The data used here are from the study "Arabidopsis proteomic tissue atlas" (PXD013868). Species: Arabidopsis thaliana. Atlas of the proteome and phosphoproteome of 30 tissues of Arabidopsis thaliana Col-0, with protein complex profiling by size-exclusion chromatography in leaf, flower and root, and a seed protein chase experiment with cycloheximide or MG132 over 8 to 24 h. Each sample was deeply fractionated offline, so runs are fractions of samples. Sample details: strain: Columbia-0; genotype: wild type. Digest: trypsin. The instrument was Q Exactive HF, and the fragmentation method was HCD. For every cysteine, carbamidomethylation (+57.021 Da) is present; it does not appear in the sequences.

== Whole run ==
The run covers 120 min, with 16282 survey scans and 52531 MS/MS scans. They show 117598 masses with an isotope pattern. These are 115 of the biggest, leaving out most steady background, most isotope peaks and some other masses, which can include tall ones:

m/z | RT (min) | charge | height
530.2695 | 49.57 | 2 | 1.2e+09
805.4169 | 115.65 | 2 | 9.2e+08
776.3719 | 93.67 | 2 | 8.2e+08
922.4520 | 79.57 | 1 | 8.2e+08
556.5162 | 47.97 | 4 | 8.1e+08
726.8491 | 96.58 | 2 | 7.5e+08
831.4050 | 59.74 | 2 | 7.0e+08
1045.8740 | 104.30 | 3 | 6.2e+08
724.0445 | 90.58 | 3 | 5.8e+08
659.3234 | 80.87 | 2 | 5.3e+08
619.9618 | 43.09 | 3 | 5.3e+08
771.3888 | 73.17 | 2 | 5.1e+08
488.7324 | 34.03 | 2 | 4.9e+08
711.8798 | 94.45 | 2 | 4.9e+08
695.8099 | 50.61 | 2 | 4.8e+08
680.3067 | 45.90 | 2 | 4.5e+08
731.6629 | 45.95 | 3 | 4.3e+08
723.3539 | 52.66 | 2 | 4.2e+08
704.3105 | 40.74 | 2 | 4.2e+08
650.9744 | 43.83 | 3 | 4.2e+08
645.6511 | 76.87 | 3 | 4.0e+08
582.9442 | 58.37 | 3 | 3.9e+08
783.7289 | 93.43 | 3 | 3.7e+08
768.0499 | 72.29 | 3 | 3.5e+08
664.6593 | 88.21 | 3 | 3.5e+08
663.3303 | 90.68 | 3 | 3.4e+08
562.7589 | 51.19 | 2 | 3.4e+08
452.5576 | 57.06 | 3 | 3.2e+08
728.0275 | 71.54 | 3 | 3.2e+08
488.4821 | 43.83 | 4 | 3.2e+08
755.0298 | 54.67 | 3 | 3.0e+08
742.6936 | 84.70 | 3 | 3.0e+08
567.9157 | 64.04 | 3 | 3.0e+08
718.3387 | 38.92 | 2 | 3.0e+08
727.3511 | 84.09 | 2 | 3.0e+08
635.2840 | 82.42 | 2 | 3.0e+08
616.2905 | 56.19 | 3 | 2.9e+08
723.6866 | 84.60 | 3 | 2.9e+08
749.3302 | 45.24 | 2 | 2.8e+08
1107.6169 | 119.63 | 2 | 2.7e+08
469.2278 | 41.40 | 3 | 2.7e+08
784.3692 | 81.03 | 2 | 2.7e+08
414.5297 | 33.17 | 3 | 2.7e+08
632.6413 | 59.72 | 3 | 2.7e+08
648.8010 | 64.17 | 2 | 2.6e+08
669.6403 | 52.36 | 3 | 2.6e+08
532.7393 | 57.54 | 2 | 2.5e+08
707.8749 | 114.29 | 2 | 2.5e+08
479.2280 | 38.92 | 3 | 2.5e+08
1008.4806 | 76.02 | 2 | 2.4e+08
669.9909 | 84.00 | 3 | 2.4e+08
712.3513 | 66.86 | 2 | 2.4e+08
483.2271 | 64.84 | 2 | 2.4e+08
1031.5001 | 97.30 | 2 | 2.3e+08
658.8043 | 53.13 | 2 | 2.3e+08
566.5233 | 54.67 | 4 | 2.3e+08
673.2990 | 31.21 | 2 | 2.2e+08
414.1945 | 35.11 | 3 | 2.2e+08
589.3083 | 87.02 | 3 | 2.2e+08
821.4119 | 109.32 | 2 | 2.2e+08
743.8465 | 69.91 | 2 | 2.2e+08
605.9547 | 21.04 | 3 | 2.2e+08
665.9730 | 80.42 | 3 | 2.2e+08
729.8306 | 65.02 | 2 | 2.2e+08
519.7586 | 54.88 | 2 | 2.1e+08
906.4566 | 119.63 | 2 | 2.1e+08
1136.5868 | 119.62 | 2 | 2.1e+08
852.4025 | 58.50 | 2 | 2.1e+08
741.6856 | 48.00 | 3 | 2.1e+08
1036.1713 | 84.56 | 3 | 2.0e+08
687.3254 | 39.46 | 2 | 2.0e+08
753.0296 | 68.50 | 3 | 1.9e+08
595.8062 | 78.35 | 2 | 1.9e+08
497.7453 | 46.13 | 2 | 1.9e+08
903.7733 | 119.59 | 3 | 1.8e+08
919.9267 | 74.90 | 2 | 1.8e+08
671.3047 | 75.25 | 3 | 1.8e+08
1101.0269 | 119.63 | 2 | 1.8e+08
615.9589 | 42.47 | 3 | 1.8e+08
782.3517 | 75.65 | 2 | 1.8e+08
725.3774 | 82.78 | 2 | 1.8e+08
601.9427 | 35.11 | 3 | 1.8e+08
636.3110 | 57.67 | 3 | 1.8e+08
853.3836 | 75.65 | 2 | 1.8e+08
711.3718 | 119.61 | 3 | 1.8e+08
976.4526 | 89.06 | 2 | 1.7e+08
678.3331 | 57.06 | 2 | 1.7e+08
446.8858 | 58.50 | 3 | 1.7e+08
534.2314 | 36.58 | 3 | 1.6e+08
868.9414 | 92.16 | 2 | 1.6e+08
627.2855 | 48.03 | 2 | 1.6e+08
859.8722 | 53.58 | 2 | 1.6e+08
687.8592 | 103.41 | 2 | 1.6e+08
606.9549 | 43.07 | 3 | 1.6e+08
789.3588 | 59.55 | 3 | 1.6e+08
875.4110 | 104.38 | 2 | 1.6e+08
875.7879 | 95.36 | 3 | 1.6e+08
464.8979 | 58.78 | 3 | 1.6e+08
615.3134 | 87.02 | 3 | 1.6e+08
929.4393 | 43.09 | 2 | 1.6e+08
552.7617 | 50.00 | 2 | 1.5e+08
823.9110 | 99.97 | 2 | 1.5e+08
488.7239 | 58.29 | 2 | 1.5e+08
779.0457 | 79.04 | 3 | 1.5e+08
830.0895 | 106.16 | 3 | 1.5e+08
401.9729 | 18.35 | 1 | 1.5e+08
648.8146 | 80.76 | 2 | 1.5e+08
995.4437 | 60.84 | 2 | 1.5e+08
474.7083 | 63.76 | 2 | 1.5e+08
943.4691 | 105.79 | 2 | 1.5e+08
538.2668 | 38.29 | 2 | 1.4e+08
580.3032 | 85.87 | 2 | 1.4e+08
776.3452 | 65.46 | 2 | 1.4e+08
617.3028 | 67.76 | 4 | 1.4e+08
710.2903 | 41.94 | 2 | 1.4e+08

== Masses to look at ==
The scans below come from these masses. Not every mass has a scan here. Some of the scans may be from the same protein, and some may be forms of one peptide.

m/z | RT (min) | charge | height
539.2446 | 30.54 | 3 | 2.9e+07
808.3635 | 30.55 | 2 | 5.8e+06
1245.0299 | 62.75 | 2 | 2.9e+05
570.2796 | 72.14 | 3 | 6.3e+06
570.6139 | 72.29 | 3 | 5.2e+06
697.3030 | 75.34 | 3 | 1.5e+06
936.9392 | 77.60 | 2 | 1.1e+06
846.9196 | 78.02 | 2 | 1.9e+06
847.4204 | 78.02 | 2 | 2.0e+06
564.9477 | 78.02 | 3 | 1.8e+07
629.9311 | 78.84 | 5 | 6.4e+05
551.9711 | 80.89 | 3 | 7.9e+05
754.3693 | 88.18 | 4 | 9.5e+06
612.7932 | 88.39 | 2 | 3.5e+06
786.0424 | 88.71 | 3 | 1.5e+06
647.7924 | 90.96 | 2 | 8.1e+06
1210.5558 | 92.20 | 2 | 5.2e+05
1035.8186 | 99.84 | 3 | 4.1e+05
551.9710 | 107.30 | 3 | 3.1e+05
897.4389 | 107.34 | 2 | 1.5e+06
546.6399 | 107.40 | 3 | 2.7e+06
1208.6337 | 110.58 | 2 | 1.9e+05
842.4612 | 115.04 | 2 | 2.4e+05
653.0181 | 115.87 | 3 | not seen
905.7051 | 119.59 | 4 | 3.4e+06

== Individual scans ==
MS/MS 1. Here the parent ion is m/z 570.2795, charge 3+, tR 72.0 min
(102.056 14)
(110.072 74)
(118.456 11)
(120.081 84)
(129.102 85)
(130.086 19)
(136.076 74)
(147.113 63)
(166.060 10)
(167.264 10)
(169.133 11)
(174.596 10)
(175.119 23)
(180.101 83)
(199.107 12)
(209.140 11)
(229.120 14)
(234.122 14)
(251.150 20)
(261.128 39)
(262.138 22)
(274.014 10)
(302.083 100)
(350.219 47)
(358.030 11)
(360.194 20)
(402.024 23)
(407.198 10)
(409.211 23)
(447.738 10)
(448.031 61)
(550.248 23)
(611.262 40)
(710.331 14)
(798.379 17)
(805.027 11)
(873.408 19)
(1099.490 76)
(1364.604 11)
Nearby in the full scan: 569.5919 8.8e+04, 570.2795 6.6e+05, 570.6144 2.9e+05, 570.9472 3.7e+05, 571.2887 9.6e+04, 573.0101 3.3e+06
Assignment: IM[+15.9949]VLHPEYVSDFDK
Match probability: 0.99
Also possible: none found
From: hypothetical protein (AT9943_LOCUS10295, A0A7G2EIX0)
Matched peaks:
m/z 147.11: y1
m/z 262.14: y2
m/z 409.21: y3
m/z 611.26: y5
m/z 710.33: y6
m/z 873.41: y7
m/z 1099.49: y9
m/z 550.25: y9 2+
m/z 798.38: y13 2+
m/z 261.13: b2
m/z 360.19: b3
m/z 129.10: y1-H2O
m/z 130.09: y1-NH3
m/z 251.15: internal LH
m/z 350.22: internal VLH
m/z 102.06: imm. E
m/z 110.07: imm. H
m/z 120.08: imm. F
m/z 136.08: imm. Y

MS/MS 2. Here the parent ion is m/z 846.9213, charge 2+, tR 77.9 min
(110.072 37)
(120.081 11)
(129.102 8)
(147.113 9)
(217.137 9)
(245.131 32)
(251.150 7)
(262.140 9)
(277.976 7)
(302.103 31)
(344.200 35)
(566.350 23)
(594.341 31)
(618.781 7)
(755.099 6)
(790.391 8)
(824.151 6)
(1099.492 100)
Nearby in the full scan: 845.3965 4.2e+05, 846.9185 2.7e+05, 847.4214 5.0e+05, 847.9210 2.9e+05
Compared with scan 1, this peptide measures about 15.99 Da lighter. Recurring here: scan 1's y1, y2 and y9. Moved by the same mass: that scan's b2 to 245.13, b3 to 344.20.
Assignment: IMVLHPEYVSDFDK
Match probability: 0.99
Also possible: none found
From: hypothetical protein (AT9943_LOCUS10295, A0A7G2EIX0)
Matched peaks:
m/z 147.11: y1
m/z 262.14: y2
m/z 1099.49: y9
m/z 618.78: y10 2+
m/z 245.13: b2
m/z 344.20: b3
m/z 594.34: b5
m/z 129.10: y1-H2O
m/z 217.14: a2
m/z 566.35: a5
m/z 251.15: internal LH
m/z 110.07: imm. H
m/z 120.08: imm. F

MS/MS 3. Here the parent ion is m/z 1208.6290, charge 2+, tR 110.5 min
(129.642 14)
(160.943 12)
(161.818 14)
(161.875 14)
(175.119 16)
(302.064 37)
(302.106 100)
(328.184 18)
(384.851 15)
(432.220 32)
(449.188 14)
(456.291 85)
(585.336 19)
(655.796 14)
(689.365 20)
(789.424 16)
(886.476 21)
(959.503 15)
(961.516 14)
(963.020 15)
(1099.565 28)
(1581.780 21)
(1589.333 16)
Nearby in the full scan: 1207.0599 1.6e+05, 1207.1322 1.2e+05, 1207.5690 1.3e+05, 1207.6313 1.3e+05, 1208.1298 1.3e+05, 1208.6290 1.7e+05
Assignment: VIDWFGQLQQVDVNSVEPAIR at M+3
Match probability: 0.70
Also possible: VIDWFGQLQ[+0.9840]QVDVNSVEPAIR at M+2 (0.05)
The extra dalton could be deamidation or an isotope peak.
From: Glutamyl-tRNA(Gln) amidotransferase subunit C, chloroplastic/mitochondrial (GATC, A0A7G2F5J0), if the peptide is right
Matched peaks (first sequence):
m/z 175.12: y1
m/z 456.29: y4
m/z 585.34: y5
m/z 1099.57: y10
m/z 328.18: b3
m/z 959.50: b8

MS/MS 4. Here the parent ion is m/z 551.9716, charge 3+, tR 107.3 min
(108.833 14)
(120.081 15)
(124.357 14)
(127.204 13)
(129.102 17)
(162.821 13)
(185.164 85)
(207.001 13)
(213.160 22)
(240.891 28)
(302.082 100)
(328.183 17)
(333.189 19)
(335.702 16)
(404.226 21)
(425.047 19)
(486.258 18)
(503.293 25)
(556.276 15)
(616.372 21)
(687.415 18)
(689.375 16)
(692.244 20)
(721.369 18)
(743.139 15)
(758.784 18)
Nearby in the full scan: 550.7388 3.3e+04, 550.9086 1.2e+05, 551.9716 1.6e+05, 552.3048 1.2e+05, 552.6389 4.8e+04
Assignment: VLDLIEHM[+15.9949]ALVAASR
Match probability: 0.99
Also possible: none found
From: Glyceraldehyde-3-phosphate dehydrogenase GAPCP2, chloroplastic (GAPCP2, Q5E924)
Matched peaks:
m/z 333.19: y3
m/z 404.23: y4
m/z 503.29: y5
m/z 616.37: y6
m/z 687.42: y7
m/z 486.26: y9 2+
m/z 721.37: y13 2+
m/z 213.16: b2
m/z 328.18: b3
m/z 335.70: y7-NH3 2+
m/z 689.38: y13-CH4SO 2+
m/z 185.16: a2

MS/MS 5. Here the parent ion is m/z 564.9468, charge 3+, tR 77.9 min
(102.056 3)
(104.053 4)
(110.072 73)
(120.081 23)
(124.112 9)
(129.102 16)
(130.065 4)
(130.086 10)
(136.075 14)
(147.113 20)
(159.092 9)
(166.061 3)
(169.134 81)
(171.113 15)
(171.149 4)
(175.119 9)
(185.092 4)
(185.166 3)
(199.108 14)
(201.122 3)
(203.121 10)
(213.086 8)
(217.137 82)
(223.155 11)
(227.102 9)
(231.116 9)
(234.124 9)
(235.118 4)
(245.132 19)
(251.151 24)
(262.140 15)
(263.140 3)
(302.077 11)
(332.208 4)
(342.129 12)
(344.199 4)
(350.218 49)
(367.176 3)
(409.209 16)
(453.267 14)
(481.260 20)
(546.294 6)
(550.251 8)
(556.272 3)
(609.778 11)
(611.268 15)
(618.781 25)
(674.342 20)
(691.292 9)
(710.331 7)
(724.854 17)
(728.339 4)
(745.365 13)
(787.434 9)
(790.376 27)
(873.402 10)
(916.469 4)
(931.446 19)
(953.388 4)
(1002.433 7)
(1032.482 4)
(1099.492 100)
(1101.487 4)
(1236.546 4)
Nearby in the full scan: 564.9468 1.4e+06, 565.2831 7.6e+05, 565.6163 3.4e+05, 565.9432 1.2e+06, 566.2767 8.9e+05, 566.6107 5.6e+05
Same neutral mass as scan 2, in a different charge state and at about the same time. Recurring here: scan 2's b2, b3, y1, y2, y9 and y10 2+.
Assignment: IMVLHPEYVSDFDK
Match probability: 0.99
Also possible: none found
From: hypothetical protein (AT9943_LOCUS10295, A0A7G2EIX0)
Matched peaks:
m/z 147.11: y1
m/z 262.14: y2
m/z 409.21: y3
m/z 611.27: y5
m/z 710.33: y6
m/z 873.40: y7
m/z 1002.43: y8
m/z 1099.49: y9
m/z 550.25: y9 2+
m/z 1236.55: y10
m/z 618.78: y10 2+
m/z 724.85: y12 2+
m/z 790.38: y13 2+
m/z 245.13: b2
m/z 344.20: b3
m/z 129.10: y1-H2O
m/z 130.09: y1-NH3
m/z 609.78: y10-H2O 2+
m/z 217.14: a2
m/z 199.11: internal PE-CO
m/z 203.12: internal MV-CO
m/z 223.16: internal LH-CO
m/z 227.10: internal PE
m/z 231.12: internal MV
m/z 235.12: internal HP
m/z 251.15: internal LH
m/z 263.14: internal YV
m/z 350.22: internal VLH
m/z 481.26: internal MVLH
m/z 691.29: internal PEYVSD
m/z 102.06: imm. E
m/z 104.05: imm. M
m/z 110.07: imm. H
m/z 120.08: imm. F
m/z 136.08: imm. Y

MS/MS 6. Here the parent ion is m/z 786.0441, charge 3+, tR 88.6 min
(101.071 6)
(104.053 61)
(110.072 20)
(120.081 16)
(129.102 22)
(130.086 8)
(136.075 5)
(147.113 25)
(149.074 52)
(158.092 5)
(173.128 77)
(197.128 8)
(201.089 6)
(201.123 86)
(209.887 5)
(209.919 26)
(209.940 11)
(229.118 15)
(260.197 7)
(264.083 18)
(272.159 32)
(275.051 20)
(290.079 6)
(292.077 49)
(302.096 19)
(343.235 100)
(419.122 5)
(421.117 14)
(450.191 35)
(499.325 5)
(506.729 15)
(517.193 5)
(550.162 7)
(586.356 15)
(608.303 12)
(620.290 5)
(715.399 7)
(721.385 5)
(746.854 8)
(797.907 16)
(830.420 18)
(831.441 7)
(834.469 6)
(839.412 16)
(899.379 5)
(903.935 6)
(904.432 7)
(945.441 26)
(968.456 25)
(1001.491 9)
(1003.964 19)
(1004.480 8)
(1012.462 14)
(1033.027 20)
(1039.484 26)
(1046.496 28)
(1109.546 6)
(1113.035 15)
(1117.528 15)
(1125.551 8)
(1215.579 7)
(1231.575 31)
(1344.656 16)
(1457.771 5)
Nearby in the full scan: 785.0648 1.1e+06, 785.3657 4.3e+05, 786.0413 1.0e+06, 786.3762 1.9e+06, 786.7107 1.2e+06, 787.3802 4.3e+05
Assignment: MCEEIVHLINATDDESGVPVK
Match probability: 0.99
Also possible: none found
From: hypothetical protein (AT9943_LOCUS10295, A0A7G2EIX0)
Matched peaks:
m/z 147.11: y1
m/z 343.24: y3
m/z 499.33: y5
m/z 586.36: y6
m/z 715.40: y7
m/z 830.42: y8
m/z 945.44: y9
m/z 1046.50: y10
m/z 1117.53: y11
m/z 1231.58: y12
m/z 1344.66: y13
m/z 1457.77: y14
m/z 797.91: y15 2+
m/z 1033.03: y19 2+
m/z 1113.04: y20 2+
m/z 292.08: b2
m/z 421.12: b3
m/z 550.16: b4
m/z 899.38: b7
m/z 450.19: b7 2+
m/z 1012.46: b8
m/z 506.73: b8 2+
m/z 1125.55: b9
m/z 620.29: b10 2+
m/z 129.10: y1-H2O
m/z 130.09: y1-NH3
m/z 264.08: a2
m/z 197.13: internal VP
m/z 290.08: internal CE
m/z 419.12: internal CEE
m/z 104.05: imm. M
m/z 110.07: imm. H

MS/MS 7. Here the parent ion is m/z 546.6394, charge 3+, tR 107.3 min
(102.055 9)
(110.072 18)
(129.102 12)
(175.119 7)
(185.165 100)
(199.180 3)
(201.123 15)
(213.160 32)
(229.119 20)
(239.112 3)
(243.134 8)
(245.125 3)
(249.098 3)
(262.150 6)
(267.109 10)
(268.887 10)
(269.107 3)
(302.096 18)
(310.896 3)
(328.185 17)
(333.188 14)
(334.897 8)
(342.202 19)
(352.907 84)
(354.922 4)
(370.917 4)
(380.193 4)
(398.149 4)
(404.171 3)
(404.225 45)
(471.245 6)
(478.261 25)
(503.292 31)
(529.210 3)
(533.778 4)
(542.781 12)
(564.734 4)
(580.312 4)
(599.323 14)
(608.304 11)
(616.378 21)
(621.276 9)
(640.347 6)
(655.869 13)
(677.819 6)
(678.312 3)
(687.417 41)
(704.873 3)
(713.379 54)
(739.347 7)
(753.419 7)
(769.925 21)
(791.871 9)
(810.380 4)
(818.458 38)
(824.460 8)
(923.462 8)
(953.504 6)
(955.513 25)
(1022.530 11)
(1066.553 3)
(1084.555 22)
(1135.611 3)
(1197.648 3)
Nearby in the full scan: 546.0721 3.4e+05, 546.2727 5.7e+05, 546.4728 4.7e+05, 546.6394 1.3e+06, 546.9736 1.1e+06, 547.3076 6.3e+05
Compared with scan 4, the neutral mass is about 16.00 Da lighter. Recurring here: scan 4's b2, b3, y3, y4, y5, y6 and y7. Moved by the same mass, divided by the ion's charge: scan 4's y9 2+ to 478.26, y13 2+ to 713.38.
Assignment: VLDLIEHMALVAASR
Match probability: 0.99
Also possible: none found
From: Glyceraldehyde-3-phosphate dehydrogenase GAPCP2, chloroplastic (GAPCP2, Q5E924)
Matched peaks:
m/z 175.12: y1
m/z 262.15: y2
m/z 333.19: y3
m/z 404.23: y4
m/z 503.29: y5
m/z 616.38: y6
m/z 687.42: y7
m/z 818.46: y8
m/z 955.51: y9
m/z 478.26: y9 2+
m/z 1084.56: y10
m/z 542.78: y10 2+
m/z 1197.65: y11
m/z 599.32: y11 2+
m/z 655.87: y12 2+
m/z 713.38: y13 2+
m/z 769.93: y14 2+
m/z 213.16: b2
m/z 328.19: b3
m/z 1022.53: b9
m/z 1135.61: b10
m/z 245.13: y2-NH3
m/z 1066.55: y10-H2O
m/z 533.78: y10-H2O 2+
m/z 704.87: y13-NH3 2+
m/z 185.17: a2
m/z 201.12: internal LD-CO
m/z 229.12: internal LD
m/z 239.11: internal EH-CO
m/z 243.13: internal IE
m/z 249.10: internal EH-H2O
m/z 267.11: internal EH
m/z 269.11: internal HM
m/z 342.20: internal LDL
m/z 380.19: internal IEH
m/z 398.15: internal EHM
m/z 471.25: internal DLIE
m/z 102.06: imm. E
m/z 110.07: imm. H

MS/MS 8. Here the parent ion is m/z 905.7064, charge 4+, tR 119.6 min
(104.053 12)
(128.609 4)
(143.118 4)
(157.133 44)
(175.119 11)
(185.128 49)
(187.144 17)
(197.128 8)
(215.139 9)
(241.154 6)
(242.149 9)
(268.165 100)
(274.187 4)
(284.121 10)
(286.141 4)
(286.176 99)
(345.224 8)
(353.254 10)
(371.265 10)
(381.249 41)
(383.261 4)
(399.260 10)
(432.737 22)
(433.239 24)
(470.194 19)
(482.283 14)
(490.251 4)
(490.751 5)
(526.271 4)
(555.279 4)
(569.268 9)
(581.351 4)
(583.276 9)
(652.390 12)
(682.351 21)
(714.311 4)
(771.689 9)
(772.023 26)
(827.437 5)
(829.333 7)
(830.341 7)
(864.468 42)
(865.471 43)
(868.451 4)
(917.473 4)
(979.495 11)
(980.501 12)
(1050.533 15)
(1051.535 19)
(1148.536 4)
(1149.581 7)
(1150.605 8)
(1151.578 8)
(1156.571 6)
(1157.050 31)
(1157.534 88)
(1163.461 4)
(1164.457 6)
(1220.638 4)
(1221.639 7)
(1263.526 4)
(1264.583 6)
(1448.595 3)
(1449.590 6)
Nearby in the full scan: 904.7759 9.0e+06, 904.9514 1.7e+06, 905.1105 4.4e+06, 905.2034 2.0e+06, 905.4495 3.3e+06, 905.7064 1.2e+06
Assignment: not identified

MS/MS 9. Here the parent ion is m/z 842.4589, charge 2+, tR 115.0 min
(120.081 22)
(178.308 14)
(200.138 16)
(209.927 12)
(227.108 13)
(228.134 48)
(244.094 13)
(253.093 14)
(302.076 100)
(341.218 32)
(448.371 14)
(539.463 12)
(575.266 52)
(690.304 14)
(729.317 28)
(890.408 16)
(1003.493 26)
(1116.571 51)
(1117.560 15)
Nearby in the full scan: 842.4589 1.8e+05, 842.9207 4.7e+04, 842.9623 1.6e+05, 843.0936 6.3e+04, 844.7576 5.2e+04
Assignment: NLLQVLLISDPDTDK
Match probability: 0.99
Also possible: none found
From: Insulin-degrading enzyme-like 1, peroxisomal (PXM16, O22941)
Matched peaks:
m/z 575.27: y5
m/z 890.41: y8
m/z 1003.49: y9
m/z 1116.57: y10
m/z 228.13: b2
m/z 341.22: b3
m/z 200.14: a2

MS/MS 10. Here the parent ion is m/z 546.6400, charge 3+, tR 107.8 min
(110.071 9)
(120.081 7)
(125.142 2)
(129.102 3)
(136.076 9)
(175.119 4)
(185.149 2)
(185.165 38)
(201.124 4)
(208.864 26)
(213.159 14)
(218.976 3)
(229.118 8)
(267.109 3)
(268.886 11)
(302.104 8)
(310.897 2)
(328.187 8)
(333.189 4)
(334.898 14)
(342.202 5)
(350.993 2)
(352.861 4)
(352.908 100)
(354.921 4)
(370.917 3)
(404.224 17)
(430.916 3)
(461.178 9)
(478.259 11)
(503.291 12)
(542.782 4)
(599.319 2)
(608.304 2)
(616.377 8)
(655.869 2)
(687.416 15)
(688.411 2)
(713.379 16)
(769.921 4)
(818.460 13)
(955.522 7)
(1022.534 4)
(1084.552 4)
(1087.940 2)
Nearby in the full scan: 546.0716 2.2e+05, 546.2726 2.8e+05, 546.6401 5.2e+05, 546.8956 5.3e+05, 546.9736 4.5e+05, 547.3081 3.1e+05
Same precursor as scan 7. Recurring here: scan 7's y9, y9 2+, y10, y10 2+, y11 2+, y12 2+, y13 2+ and y14 2+.
Assignment: VLDLIEHMALVAASR
Match probability: 0.99
Also possible: none found
From: Glyceraldehyde-3-phosphate dehydrogenase GAPCP2, chloroplastic (GAPCP2, Q5E924)
Matched peaks:
m/z 175.12: y1
m/z 333.19: y3
m/z 404.22: y4
m/z 503.29: y5
m/z 616.38: y6
m/z 687.42: y7
m/z 818.46: y8
m/z 955.52: y9
m/z 478.26: y9 2+
m/z 1084.55: y10
m/z 542.78: y10 2+
m/z 599.32: y11 2+
m/z 655.87: y12 2+
m/z 713.38: y13 2+
m/z 769.92: y14 2+
m/z 213.16: b2
m/z 328.19: b3
m/z 1022.53: b9
m/z 185.17: a2
m/z 201.12: internal LD-CO
m/z 229.12: internal LD
m/z 267.11: internal EH
m/z 342.20: internal LDL
m/z 110.07: imm. H

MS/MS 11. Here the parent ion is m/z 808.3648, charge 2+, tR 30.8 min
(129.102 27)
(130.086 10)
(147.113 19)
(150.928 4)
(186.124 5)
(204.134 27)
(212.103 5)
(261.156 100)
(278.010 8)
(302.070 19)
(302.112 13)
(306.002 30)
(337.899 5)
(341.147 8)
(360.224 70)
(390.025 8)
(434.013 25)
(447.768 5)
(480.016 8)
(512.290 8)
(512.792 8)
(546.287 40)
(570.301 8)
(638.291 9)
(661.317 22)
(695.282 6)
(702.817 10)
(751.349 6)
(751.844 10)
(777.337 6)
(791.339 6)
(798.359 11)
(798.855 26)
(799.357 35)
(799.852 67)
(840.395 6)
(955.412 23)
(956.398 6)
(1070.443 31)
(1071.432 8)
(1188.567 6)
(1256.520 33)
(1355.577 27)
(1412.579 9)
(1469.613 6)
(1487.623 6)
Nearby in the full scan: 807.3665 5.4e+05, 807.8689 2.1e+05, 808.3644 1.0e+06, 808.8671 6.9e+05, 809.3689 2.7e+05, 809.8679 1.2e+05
Assignment: NPELRDDDDGEVGGK
Match probability: 0.99
Also possible: none found
From: Glutamyl-tRNA(Gln) amidotransferase subunit C, chloroplastic/mitochondrial (GATC, A0A7G2F5J0)
Matched peaks:
m/z 147.11: y1
m/z 204.13: y2
m/z 261.16: y3
m/z 360.22: y4
m/z 546.29: y6
m/z 661.32: y7
m/z 638.29: y12 2+
m/z 702.82: y13 2+
m/z 751.35: y14 2+
m/z 212.10: b2
m/z 341.15: b3
m/z 840.40: b7
m/z 955.41: b8
m/z 1070.44: b9
m/z 1256.52: b11
m/z 1355.58: b12
m/z 1412.58: b13
m/z 1469.61: b14
m/z 129.10: y1-H2O
m/z 130.09: y1-NH3
m/z 186.12: y2-H2O
m/z 799.36: precursor-H2O 2+
m/z 799.85: precursor-NH3 2+
m/z 751.84: y14 2+ isotope

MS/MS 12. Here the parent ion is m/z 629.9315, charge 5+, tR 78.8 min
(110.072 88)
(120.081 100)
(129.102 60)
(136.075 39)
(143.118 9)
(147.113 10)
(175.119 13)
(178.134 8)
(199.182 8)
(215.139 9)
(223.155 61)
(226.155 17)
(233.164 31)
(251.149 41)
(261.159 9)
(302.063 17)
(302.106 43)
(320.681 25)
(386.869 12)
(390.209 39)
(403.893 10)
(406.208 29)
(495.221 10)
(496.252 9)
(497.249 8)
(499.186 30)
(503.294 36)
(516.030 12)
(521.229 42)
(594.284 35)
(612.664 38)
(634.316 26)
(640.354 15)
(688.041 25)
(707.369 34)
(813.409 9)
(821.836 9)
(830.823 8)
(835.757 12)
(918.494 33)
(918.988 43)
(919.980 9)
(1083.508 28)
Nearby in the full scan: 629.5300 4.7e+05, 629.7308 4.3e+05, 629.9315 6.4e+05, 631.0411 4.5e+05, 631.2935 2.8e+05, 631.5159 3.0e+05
Assignment: HIEDVLFNDPKPICRPLFPSQHLTNR at M+2
Match probability: 0.90
Also possible: none found
From: Insulin-degrading enzyme-like 1, peroxisomal (PXM16, O22941)
Matched peaks:
m/z 175.12: y1
m/z 390.21: y3
m/z 503.29: y4
m/z 640.35: y5
m/z 320.68: y5 2+
m/z 813.41: y13 2+
m/z 918.49: y15 2+
m/z 612.66: y15 3+
m/z 251.15: b2
m/z 495.22: b4
m/z 594.28: b5
m/z 707.37: b6
m/z 1083.51: b9
m/z 223.16: a2
m/z 215.14: internal LT
m/z 226.16: internal PK
m/z 233.16: internal LF-CO
m/z 261.16: internal LF
m/z 110.07: imm. H
m/z 120.08: imm. F
m/z 918.99: y15 2+ isotope

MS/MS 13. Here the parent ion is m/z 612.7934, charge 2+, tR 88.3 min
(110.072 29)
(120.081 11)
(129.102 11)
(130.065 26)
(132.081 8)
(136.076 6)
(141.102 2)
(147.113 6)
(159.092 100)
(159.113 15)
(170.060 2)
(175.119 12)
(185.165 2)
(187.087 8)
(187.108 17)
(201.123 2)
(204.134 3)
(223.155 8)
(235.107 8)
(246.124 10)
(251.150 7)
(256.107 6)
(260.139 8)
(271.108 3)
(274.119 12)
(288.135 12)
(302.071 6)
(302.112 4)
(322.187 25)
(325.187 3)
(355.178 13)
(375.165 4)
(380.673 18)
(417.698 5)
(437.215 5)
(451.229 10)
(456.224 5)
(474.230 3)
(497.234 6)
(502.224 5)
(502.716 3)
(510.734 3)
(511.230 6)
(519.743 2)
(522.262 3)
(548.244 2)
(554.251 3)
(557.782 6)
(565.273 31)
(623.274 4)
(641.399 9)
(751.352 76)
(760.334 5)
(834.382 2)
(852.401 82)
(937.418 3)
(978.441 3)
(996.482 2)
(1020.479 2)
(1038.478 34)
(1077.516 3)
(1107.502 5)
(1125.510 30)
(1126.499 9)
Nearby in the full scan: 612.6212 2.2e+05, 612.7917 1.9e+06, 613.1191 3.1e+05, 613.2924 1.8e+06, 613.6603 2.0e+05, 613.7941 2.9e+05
Assignment: VSWTWNEFR
Match probability: 0.99
Also possible: none found
From: Putative metallophosphoesterase At3g03305 (At3g03305, Q0WVZ1)
Matched peaks:
m/z 175.12: y1
m/z 322.19: y2
m/z 451.23: y3
m/z 565.27: y4
m/z 751.35: y5
m/z 852.40: y6
m/z 1038.48: y7
m/z 519.74: y7 2+
m/z 1125.51: y8
m/z 187.11: b2
m/z 474.23: b4
m/z 548.24: y4-NH3
m/z 834.38: y6-H2O
m/z 417.70: y6-H2O 2+
m/z 510.73: y7-H2O 2+
m/z 511.23: y7-NH3 2+
m/z 1107.50: y8-H2O
m/z 554.25: y8-H2O 2+
m/z 355.18: b3-H2O
m/z 456.22: b4-H2O
m/z 159.11: a2
m/z 246.12: internal SW-CO
m/z 256.11: internal SW-H2O
m/z 260.14: internal WT-CO
m/z 274.12: internal SW
m/z 288.14: internal WT
m/z 375.17: internal SWT
m/z 120.08: imm. F
m/z 159.09: imm. W

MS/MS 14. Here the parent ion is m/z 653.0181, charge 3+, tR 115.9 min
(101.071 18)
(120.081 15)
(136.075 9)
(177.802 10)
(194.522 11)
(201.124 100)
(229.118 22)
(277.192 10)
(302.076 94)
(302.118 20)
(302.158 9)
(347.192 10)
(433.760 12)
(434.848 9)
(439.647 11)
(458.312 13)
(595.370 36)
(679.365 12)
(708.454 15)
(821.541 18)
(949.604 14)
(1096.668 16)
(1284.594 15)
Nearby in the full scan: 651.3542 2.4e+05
Assignment: DLQELTCFQLLHALVR at M+1
Match probability: 0.99
Also possible: none found
From: Exportin-4 (At3g04490, A0A1I9LPW2)
Matched peaks:
m/z 458.31: y4
m/z 595.37: y5
m/z 708.45: y6
m/z 821.54: y7
m/z 949.60: y8
m/z 1096.67: y9
m/z 679.37: y11 2+
m/z 229.12: b2
m/z 201.12: a2
m/z 101.07: imm. Q
m/z 120.08: imm. F

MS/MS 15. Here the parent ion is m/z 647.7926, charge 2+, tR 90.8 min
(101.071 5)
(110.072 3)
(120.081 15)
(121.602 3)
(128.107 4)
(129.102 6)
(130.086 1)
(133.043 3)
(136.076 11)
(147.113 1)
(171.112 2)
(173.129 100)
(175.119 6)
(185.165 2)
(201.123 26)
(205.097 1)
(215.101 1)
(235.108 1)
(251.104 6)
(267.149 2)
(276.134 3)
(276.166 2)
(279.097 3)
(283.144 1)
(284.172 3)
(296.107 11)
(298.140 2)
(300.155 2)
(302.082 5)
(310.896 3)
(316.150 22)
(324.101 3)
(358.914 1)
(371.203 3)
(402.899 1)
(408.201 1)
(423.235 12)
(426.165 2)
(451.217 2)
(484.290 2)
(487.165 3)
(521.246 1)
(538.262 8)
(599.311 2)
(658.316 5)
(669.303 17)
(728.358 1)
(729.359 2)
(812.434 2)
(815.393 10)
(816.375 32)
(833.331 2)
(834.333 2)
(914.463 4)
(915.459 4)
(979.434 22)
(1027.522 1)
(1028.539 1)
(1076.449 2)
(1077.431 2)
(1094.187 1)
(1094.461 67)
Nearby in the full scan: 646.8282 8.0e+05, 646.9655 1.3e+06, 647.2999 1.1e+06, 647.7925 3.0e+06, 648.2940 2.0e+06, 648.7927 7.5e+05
Assignment: TVDYFMDFTR
Match probability: 0.99
Also possible: none found
From: hypothetical protein (AT9943_LOCUS10295, A0A7G2EIX0)
Matched peaks:
m/z 175.12: y1
m/z 276.17: y2
m/z 423.24: y3
m/z 538.26: y4
m/z 669.30: y5
m/z 816.38: y6
m/z 979.43: y7
m/z 1094.46: y8
m/z 201.12: b2
m/z 316.15: b3
m/z 1076.45: y8-H2O
m/z 1077.43: y8-NH3
m/z 298.14: b3-H2O
m/z 173.13: a2
m/z 215.10: internal VD
m/z 251.10: internal DY-CO
m/z 279.10: internal DY
m/z 426.17: internal DYF
m/z 120.08: imm. F
m/z 136.08: imm. Y

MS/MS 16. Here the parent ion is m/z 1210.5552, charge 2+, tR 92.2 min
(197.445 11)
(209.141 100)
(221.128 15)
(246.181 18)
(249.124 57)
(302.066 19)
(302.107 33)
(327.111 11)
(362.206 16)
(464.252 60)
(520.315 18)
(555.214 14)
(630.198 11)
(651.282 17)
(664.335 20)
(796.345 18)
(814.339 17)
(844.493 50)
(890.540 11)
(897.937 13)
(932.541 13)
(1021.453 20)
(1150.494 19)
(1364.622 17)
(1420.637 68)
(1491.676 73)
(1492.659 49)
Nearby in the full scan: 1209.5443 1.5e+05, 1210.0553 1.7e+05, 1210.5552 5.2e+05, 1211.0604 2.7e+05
Assignment: TFIECYIAGNVENNEAESMVK at M+2
Match probability: 0.99
Also possible: none found
From: Insulin-degrading enzyme-like 1, peroxisomal (PXM16, O22941)
Matched peaks:
m/z 246.18: y2
m/z 464.25: y4
m/z 664.34: y6
m/z 1021.45: y9
m/z 1150.49: y10
m/z 1420.64: y13
m/z 1491.68: y14
m/z 249.12: b2
m/z 362.21: b3
m/z 651.28: b5
m/z 814.34: b6
m/z 796.35: b6-H2O
m/z 221.13: a2

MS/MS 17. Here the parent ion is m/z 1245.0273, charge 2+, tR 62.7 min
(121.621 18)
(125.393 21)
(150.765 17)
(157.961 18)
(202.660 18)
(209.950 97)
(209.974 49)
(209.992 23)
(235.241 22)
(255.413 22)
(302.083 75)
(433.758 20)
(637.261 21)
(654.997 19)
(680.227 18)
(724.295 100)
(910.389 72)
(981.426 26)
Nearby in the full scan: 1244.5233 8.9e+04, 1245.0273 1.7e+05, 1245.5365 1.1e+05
Assignment: VASASATTEDDADCLASVSAM[+15.9949]DER at M+1
Match probability: 0.60
Also possible: none found
From: Exportin-4 (At3g04490, A0A1I9LPW2), if the peptide is right
Matched peaks:
m/z 637.26: y5
m/z 724.30: y6
m/z 910.39: y8
m/z 981.43: y9

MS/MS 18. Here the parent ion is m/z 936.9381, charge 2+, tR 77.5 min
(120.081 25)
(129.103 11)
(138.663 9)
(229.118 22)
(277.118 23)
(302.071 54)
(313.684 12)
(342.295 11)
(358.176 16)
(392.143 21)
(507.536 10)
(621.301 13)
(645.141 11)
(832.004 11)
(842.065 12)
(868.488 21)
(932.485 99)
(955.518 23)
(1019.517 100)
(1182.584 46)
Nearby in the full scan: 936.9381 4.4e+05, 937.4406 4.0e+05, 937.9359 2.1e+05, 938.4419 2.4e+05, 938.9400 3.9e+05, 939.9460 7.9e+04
Assignment: EVFEDAYSPTIEAVM[+15.9949]R
Match probability: 0.90
Also possible: none found
From: Uncharacterized protein F8M21_160 (F8M21_160, Q9LXF5)
Matched peaks:
m/z 621.30: y5
m/z 932.49: y8
m/z 1019.52: y9
m/z 1182.58: y10
m/z 229.12: b2
m/z 868.49: y8-CH4SO
m/z 955.52: y9-CH4SO
m/z 358.18: b3-H2O
m/z 277.12: internal FE
m/z 392.14: internal FED
m/z 120.08: imm. F

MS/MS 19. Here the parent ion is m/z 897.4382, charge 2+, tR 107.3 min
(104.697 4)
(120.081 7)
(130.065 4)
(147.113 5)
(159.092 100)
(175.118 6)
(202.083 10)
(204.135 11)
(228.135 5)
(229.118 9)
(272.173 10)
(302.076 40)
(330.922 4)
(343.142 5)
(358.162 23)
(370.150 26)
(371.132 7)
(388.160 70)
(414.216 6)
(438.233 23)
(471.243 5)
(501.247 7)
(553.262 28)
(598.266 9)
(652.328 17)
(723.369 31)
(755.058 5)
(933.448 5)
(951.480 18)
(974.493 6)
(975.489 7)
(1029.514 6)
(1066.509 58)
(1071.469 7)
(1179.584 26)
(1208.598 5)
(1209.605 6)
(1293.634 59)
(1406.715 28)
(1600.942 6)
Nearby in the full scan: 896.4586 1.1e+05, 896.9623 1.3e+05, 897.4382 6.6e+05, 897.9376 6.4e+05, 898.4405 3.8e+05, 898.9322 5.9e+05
Assignment: NSWLNLDEVAVDSFGK
Match probability: 0.99
Also possible: none found
From: hypothetical protein (AT9943_LOCUS10295, A0A7G2EIX0)
Matched peaks:
m/z 147.11: y1
m/z 204.14: y2
m/z 438.23: y4
m/z 553.26: y5
m/z 652.33: y6
m/z 723.37: y7
m/z 951.48: y9
m/z 1066.51: y10
m/z 1179.58: y11
m/z 1293.63: y12
m/z 1406.72: y13
m/z 202.08: b2
m/z 388.16: b3
m/z 501.25: b4
m/z 370.15: b3-H2O
m/z 371.13: b3-NH3
m/z 598.27: b5-NH3
m/z 228.14: internal LN
m/z 229.12: internal LD
m/z 358.16: internal LDE
m/z 414.22: internal WLN
m/z 120.08: imm. F
m/z 159.09: imm. W

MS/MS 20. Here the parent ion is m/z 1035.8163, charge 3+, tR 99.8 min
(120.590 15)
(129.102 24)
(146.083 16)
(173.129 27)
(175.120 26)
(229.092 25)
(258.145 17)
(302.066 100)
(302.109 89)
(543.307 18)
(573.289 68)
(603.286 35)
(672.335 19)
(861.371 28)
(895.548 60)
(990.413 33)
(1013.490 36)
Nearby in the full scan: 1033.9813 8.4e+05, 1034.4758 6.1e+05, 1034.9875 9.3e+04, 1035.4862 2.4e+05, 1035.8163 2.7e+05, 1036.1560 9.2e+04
Assignment: unknown

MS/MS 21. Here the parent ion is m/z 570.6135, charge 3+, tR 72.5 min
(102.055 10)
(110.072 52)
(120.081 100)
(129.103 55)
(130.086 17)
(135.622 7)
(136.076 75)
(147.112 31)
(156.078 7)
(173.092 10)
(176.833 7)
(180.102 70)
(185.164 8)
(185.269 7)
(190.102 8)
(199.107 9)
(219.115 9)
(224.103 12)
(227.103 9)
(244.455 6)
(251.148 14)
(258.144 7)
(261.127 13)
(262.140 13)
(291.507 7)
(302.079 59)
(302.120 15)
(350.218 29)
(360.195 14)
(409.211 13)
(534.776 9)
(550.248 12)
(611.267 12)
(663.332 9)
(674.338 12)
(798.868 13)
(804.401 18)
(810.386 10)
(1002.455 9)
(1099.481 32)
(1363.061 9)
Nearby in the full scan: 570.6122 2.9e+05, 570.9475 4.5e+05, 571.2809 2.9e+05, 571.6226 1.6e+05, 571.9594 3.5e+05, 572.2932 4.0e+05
Assignment: IM[+15.9949]VLHPEYVSDFDK at M+1
Match probability: 0.99
Also possible: none found
From: hypothetical protein (AT9943_LOCUS10295, A0A7G2EIX0)
Matched peaks:
m/z 147.11: y1
m/z 262.14: y2
m/z 409.21: y3
m/z 611.27: y5
m/z 1099.48: y9
m/z 550.25: y9 2+
m/z 261.13: b2
m/z 360.20: b3
m/z 129.10: y1-H2O
m/z 130.09: y1-NH3
m/z 199.11: internal PE-CO
m/z 227.10: internal PE
m/z 251.15: internal LH
m/z 350.22: internal VLH
m/z 102.06: imm. E
m/z 110.07: imm. H
m/z 120.08: imm. F
m/z 136.08: imm. Y

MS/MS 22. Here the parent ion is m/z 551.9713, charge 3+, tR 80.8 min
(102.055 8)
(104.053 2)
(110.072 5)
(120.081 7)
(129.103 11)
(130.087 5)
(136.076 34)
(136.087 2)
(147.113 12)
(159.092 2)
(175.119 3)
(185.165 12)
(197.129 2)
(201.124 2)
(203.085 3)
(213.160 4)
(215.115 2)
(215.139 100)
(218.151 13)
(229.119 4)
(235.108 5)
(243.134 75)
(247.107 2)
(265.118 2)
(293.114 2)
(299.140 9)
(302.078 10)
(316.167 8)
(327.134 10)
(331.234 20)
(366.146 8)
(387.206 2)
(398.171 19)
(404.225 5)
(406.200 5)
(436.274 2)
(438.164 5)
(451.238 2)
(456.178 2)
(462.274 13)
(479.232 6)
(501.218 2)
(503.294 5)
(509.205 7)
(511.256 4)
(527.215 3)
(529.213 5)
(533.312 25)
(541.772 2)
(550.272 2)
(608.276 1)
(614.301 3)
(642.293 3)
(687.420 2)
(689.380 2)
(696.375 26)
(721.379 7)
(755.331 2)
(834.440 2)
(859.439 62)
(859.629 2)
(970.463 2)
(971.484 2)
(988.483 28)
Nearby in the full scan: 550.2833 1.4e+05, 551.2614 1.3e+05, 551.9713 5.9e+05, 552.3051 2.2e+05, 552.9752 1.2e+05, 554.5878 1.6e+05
Same precursor as scan 4, but 27 min earlier. Shared peaks include scan 4's b2, y4, y5, y7 and y13 2+.
Assignment: VLDLIEHM[+15.9949]ALVAASR
Match probability: 0.90
Also possible: none found
From: Glyceraldehyde-3-phosphate dehydrogenase GAPCP2, chloroplastic (GAPCP2, Q5E924)
Matched peaks:
m/z 175.12: y1
m/z 404.23: y4
m/z 503.29: y5
m/z 687.42: y7
m/z 721.38: y13 2+
m/z 213.16: b2
m/z 541.77: y10-H2O 2+
m/z 689.38: y13-CH4SO 2+
m/z 185.17: a2
m/z 102.06: imm. E
m/z 104.05: imm. M
m/z 110.07: imm. H

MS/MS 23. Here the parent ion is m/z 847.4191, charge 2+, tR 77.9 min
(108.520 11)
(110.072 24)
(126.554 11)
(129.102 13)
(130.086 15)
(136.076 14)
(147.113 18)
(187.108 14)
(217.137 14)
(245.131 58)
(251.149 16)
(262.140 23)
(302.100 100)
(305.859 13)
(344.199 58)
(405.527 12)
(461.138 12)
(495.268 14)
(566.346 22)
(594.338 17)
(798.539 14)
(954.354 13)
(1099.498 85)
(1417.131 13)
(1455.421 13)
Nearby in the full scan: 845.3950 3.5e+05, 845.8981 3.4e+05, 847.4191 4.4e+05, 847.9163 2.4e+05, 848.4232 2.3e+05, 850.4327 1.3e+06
Assignment: IMVLHPEYVSDFDK at M+1
Match probability: 0.90
Also possible: none found
From: hypothetical protein (AT9943_LOCUS10295, A0A7G2EIX0)
Matched peaks:
m/z 147.11: y1
m/z 262.14: y2
m/z 1099.50: y9
m/z 245.13: b2
m/z 344.20: b3
m/z 594.34: b5
m/z 129.10: y1-H2O
m/z 130.09: y1-NH3
m/z 217.14: a2
m/z 566.35: a5
m/z 187.11: internal VS
m/z 251.15: internal LH
m/z 110.07: imm. H
m/z 136.08: imm. Y

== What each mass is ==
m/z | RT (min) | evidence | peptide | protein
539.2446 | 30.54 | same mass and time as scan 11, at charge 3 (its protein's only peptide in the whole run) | NPELRDDDDGEVGGK | GATC (rests on one peptide)
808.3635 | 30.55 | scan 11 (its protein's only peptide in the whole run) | NPELRDDDDGEVGGK | GATC (rests on one peptide)
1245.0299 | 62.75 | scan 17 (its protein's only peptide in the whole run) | VASASATTEDDADCLASVSAM[+15.9949]DER at M+1 (uncertain) | Exportin-4 (A0A1I9LPW2), if the peptide is right (rests on one peptide)
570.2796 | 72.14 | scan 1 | IM[+15.9949]VLHPEYVSDFDK | hypothetical protein (A0A7G2EIX0)
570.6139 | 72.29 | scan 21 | IM[+15.9949]VLHPEYVSDFDK at M+1 | hypothetical protein (A0A7G2EIX0)
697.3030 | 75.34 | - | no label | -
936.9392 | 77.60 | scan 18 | EVFEDAYSPTIEAVM[+15.9949]R | Uncharacterized protein F8M21_160 (Q9LXF5)
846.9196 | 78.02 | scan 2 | IMVLHPEYVSDFDK | hypothetical protein (A0A7G2EIX0)
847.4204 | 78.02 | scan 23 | IMVLHPEYVSDFDK at M+1 | hypothetical protein (A0A7G2EIX0)
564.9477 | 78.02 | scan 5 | IMVLHPEYVSDFDK | hypothetical protein (A0A7G2EIX0)
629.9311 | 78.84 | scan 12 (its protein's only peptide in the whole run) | HIEDVLFNDPKPICRPLFPSQHLTNR at M+2 | PXM16 (rests on one peptide)
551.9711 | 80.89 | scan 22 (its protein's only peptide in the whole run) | VLDLIEHM[+15.9949]ALVAASR | GAPCP2 (rests on one peptide)
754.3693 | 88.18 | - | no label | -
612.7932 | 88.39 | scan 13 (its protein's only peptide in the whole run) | VSWTWNEFR | At3g03305 (rests on one peptide)
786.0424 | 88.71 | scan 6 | MCEEIVHLINATDDESGVPVK | hypothetical protein (A0A7G2EIX0)
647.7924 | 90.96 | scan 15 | TVDYFMDFTR | hypothetical protein (A0A7G2EIX0)
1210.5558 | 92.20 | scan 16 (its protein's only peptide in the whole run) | TFIECYIAGNVENNEAESMVK at M+2 | PXM16 (rests on one peptide)
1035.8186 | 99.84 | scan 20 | no label | -
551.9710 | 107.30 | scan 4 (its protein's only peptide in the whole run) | VLDLIEHM[+15.9949]ALVAASR | GAPCP2 (rests on one peptide)
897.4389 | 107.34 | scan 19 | NSWLNLDEVAVDSFGK | hypothetical protein (A0A7G2EIX0)
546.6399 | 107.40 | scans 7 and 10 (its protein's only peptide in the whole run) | VLDLIEHMALVAASR | GAPCP2 (rests on one peptide)
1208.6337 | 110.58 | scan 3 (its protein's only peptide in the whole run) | VIDWFGQLQQVDVNSVEPAIR at M+3 (uncertain) | GATC, if the peptide is right (rests on one peptide)
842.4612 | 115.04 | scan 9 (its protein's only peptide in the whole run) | NLLQVLLISDPDTDK | PXM16 (rests on one peptide)
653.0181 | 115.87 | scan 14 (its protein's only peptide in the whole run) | DLQELTCFQLLHALVR at M+1 | Exportin-4 (A0A1I9LPW2) (rests on one peptide)
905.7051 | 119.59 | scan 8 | no label | -

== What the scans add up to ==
- Scans 1, 2, 5, 6, 15, 19, 21 and 23: 4 peptides of hypothetical protein (AT9943_LOCUS10295, A0A7G2EIX0). These scans cover residues 240-249, 2741-2777 and 2899-2912 of its 3277 residues.
- Scans 9, 12 and 16: 3 peptides of Insulin-degrading enzyme-like 1, peroxisomal (PXM16, O22941). These scans cover residues 32-46 and 683-729 of its 970 residues.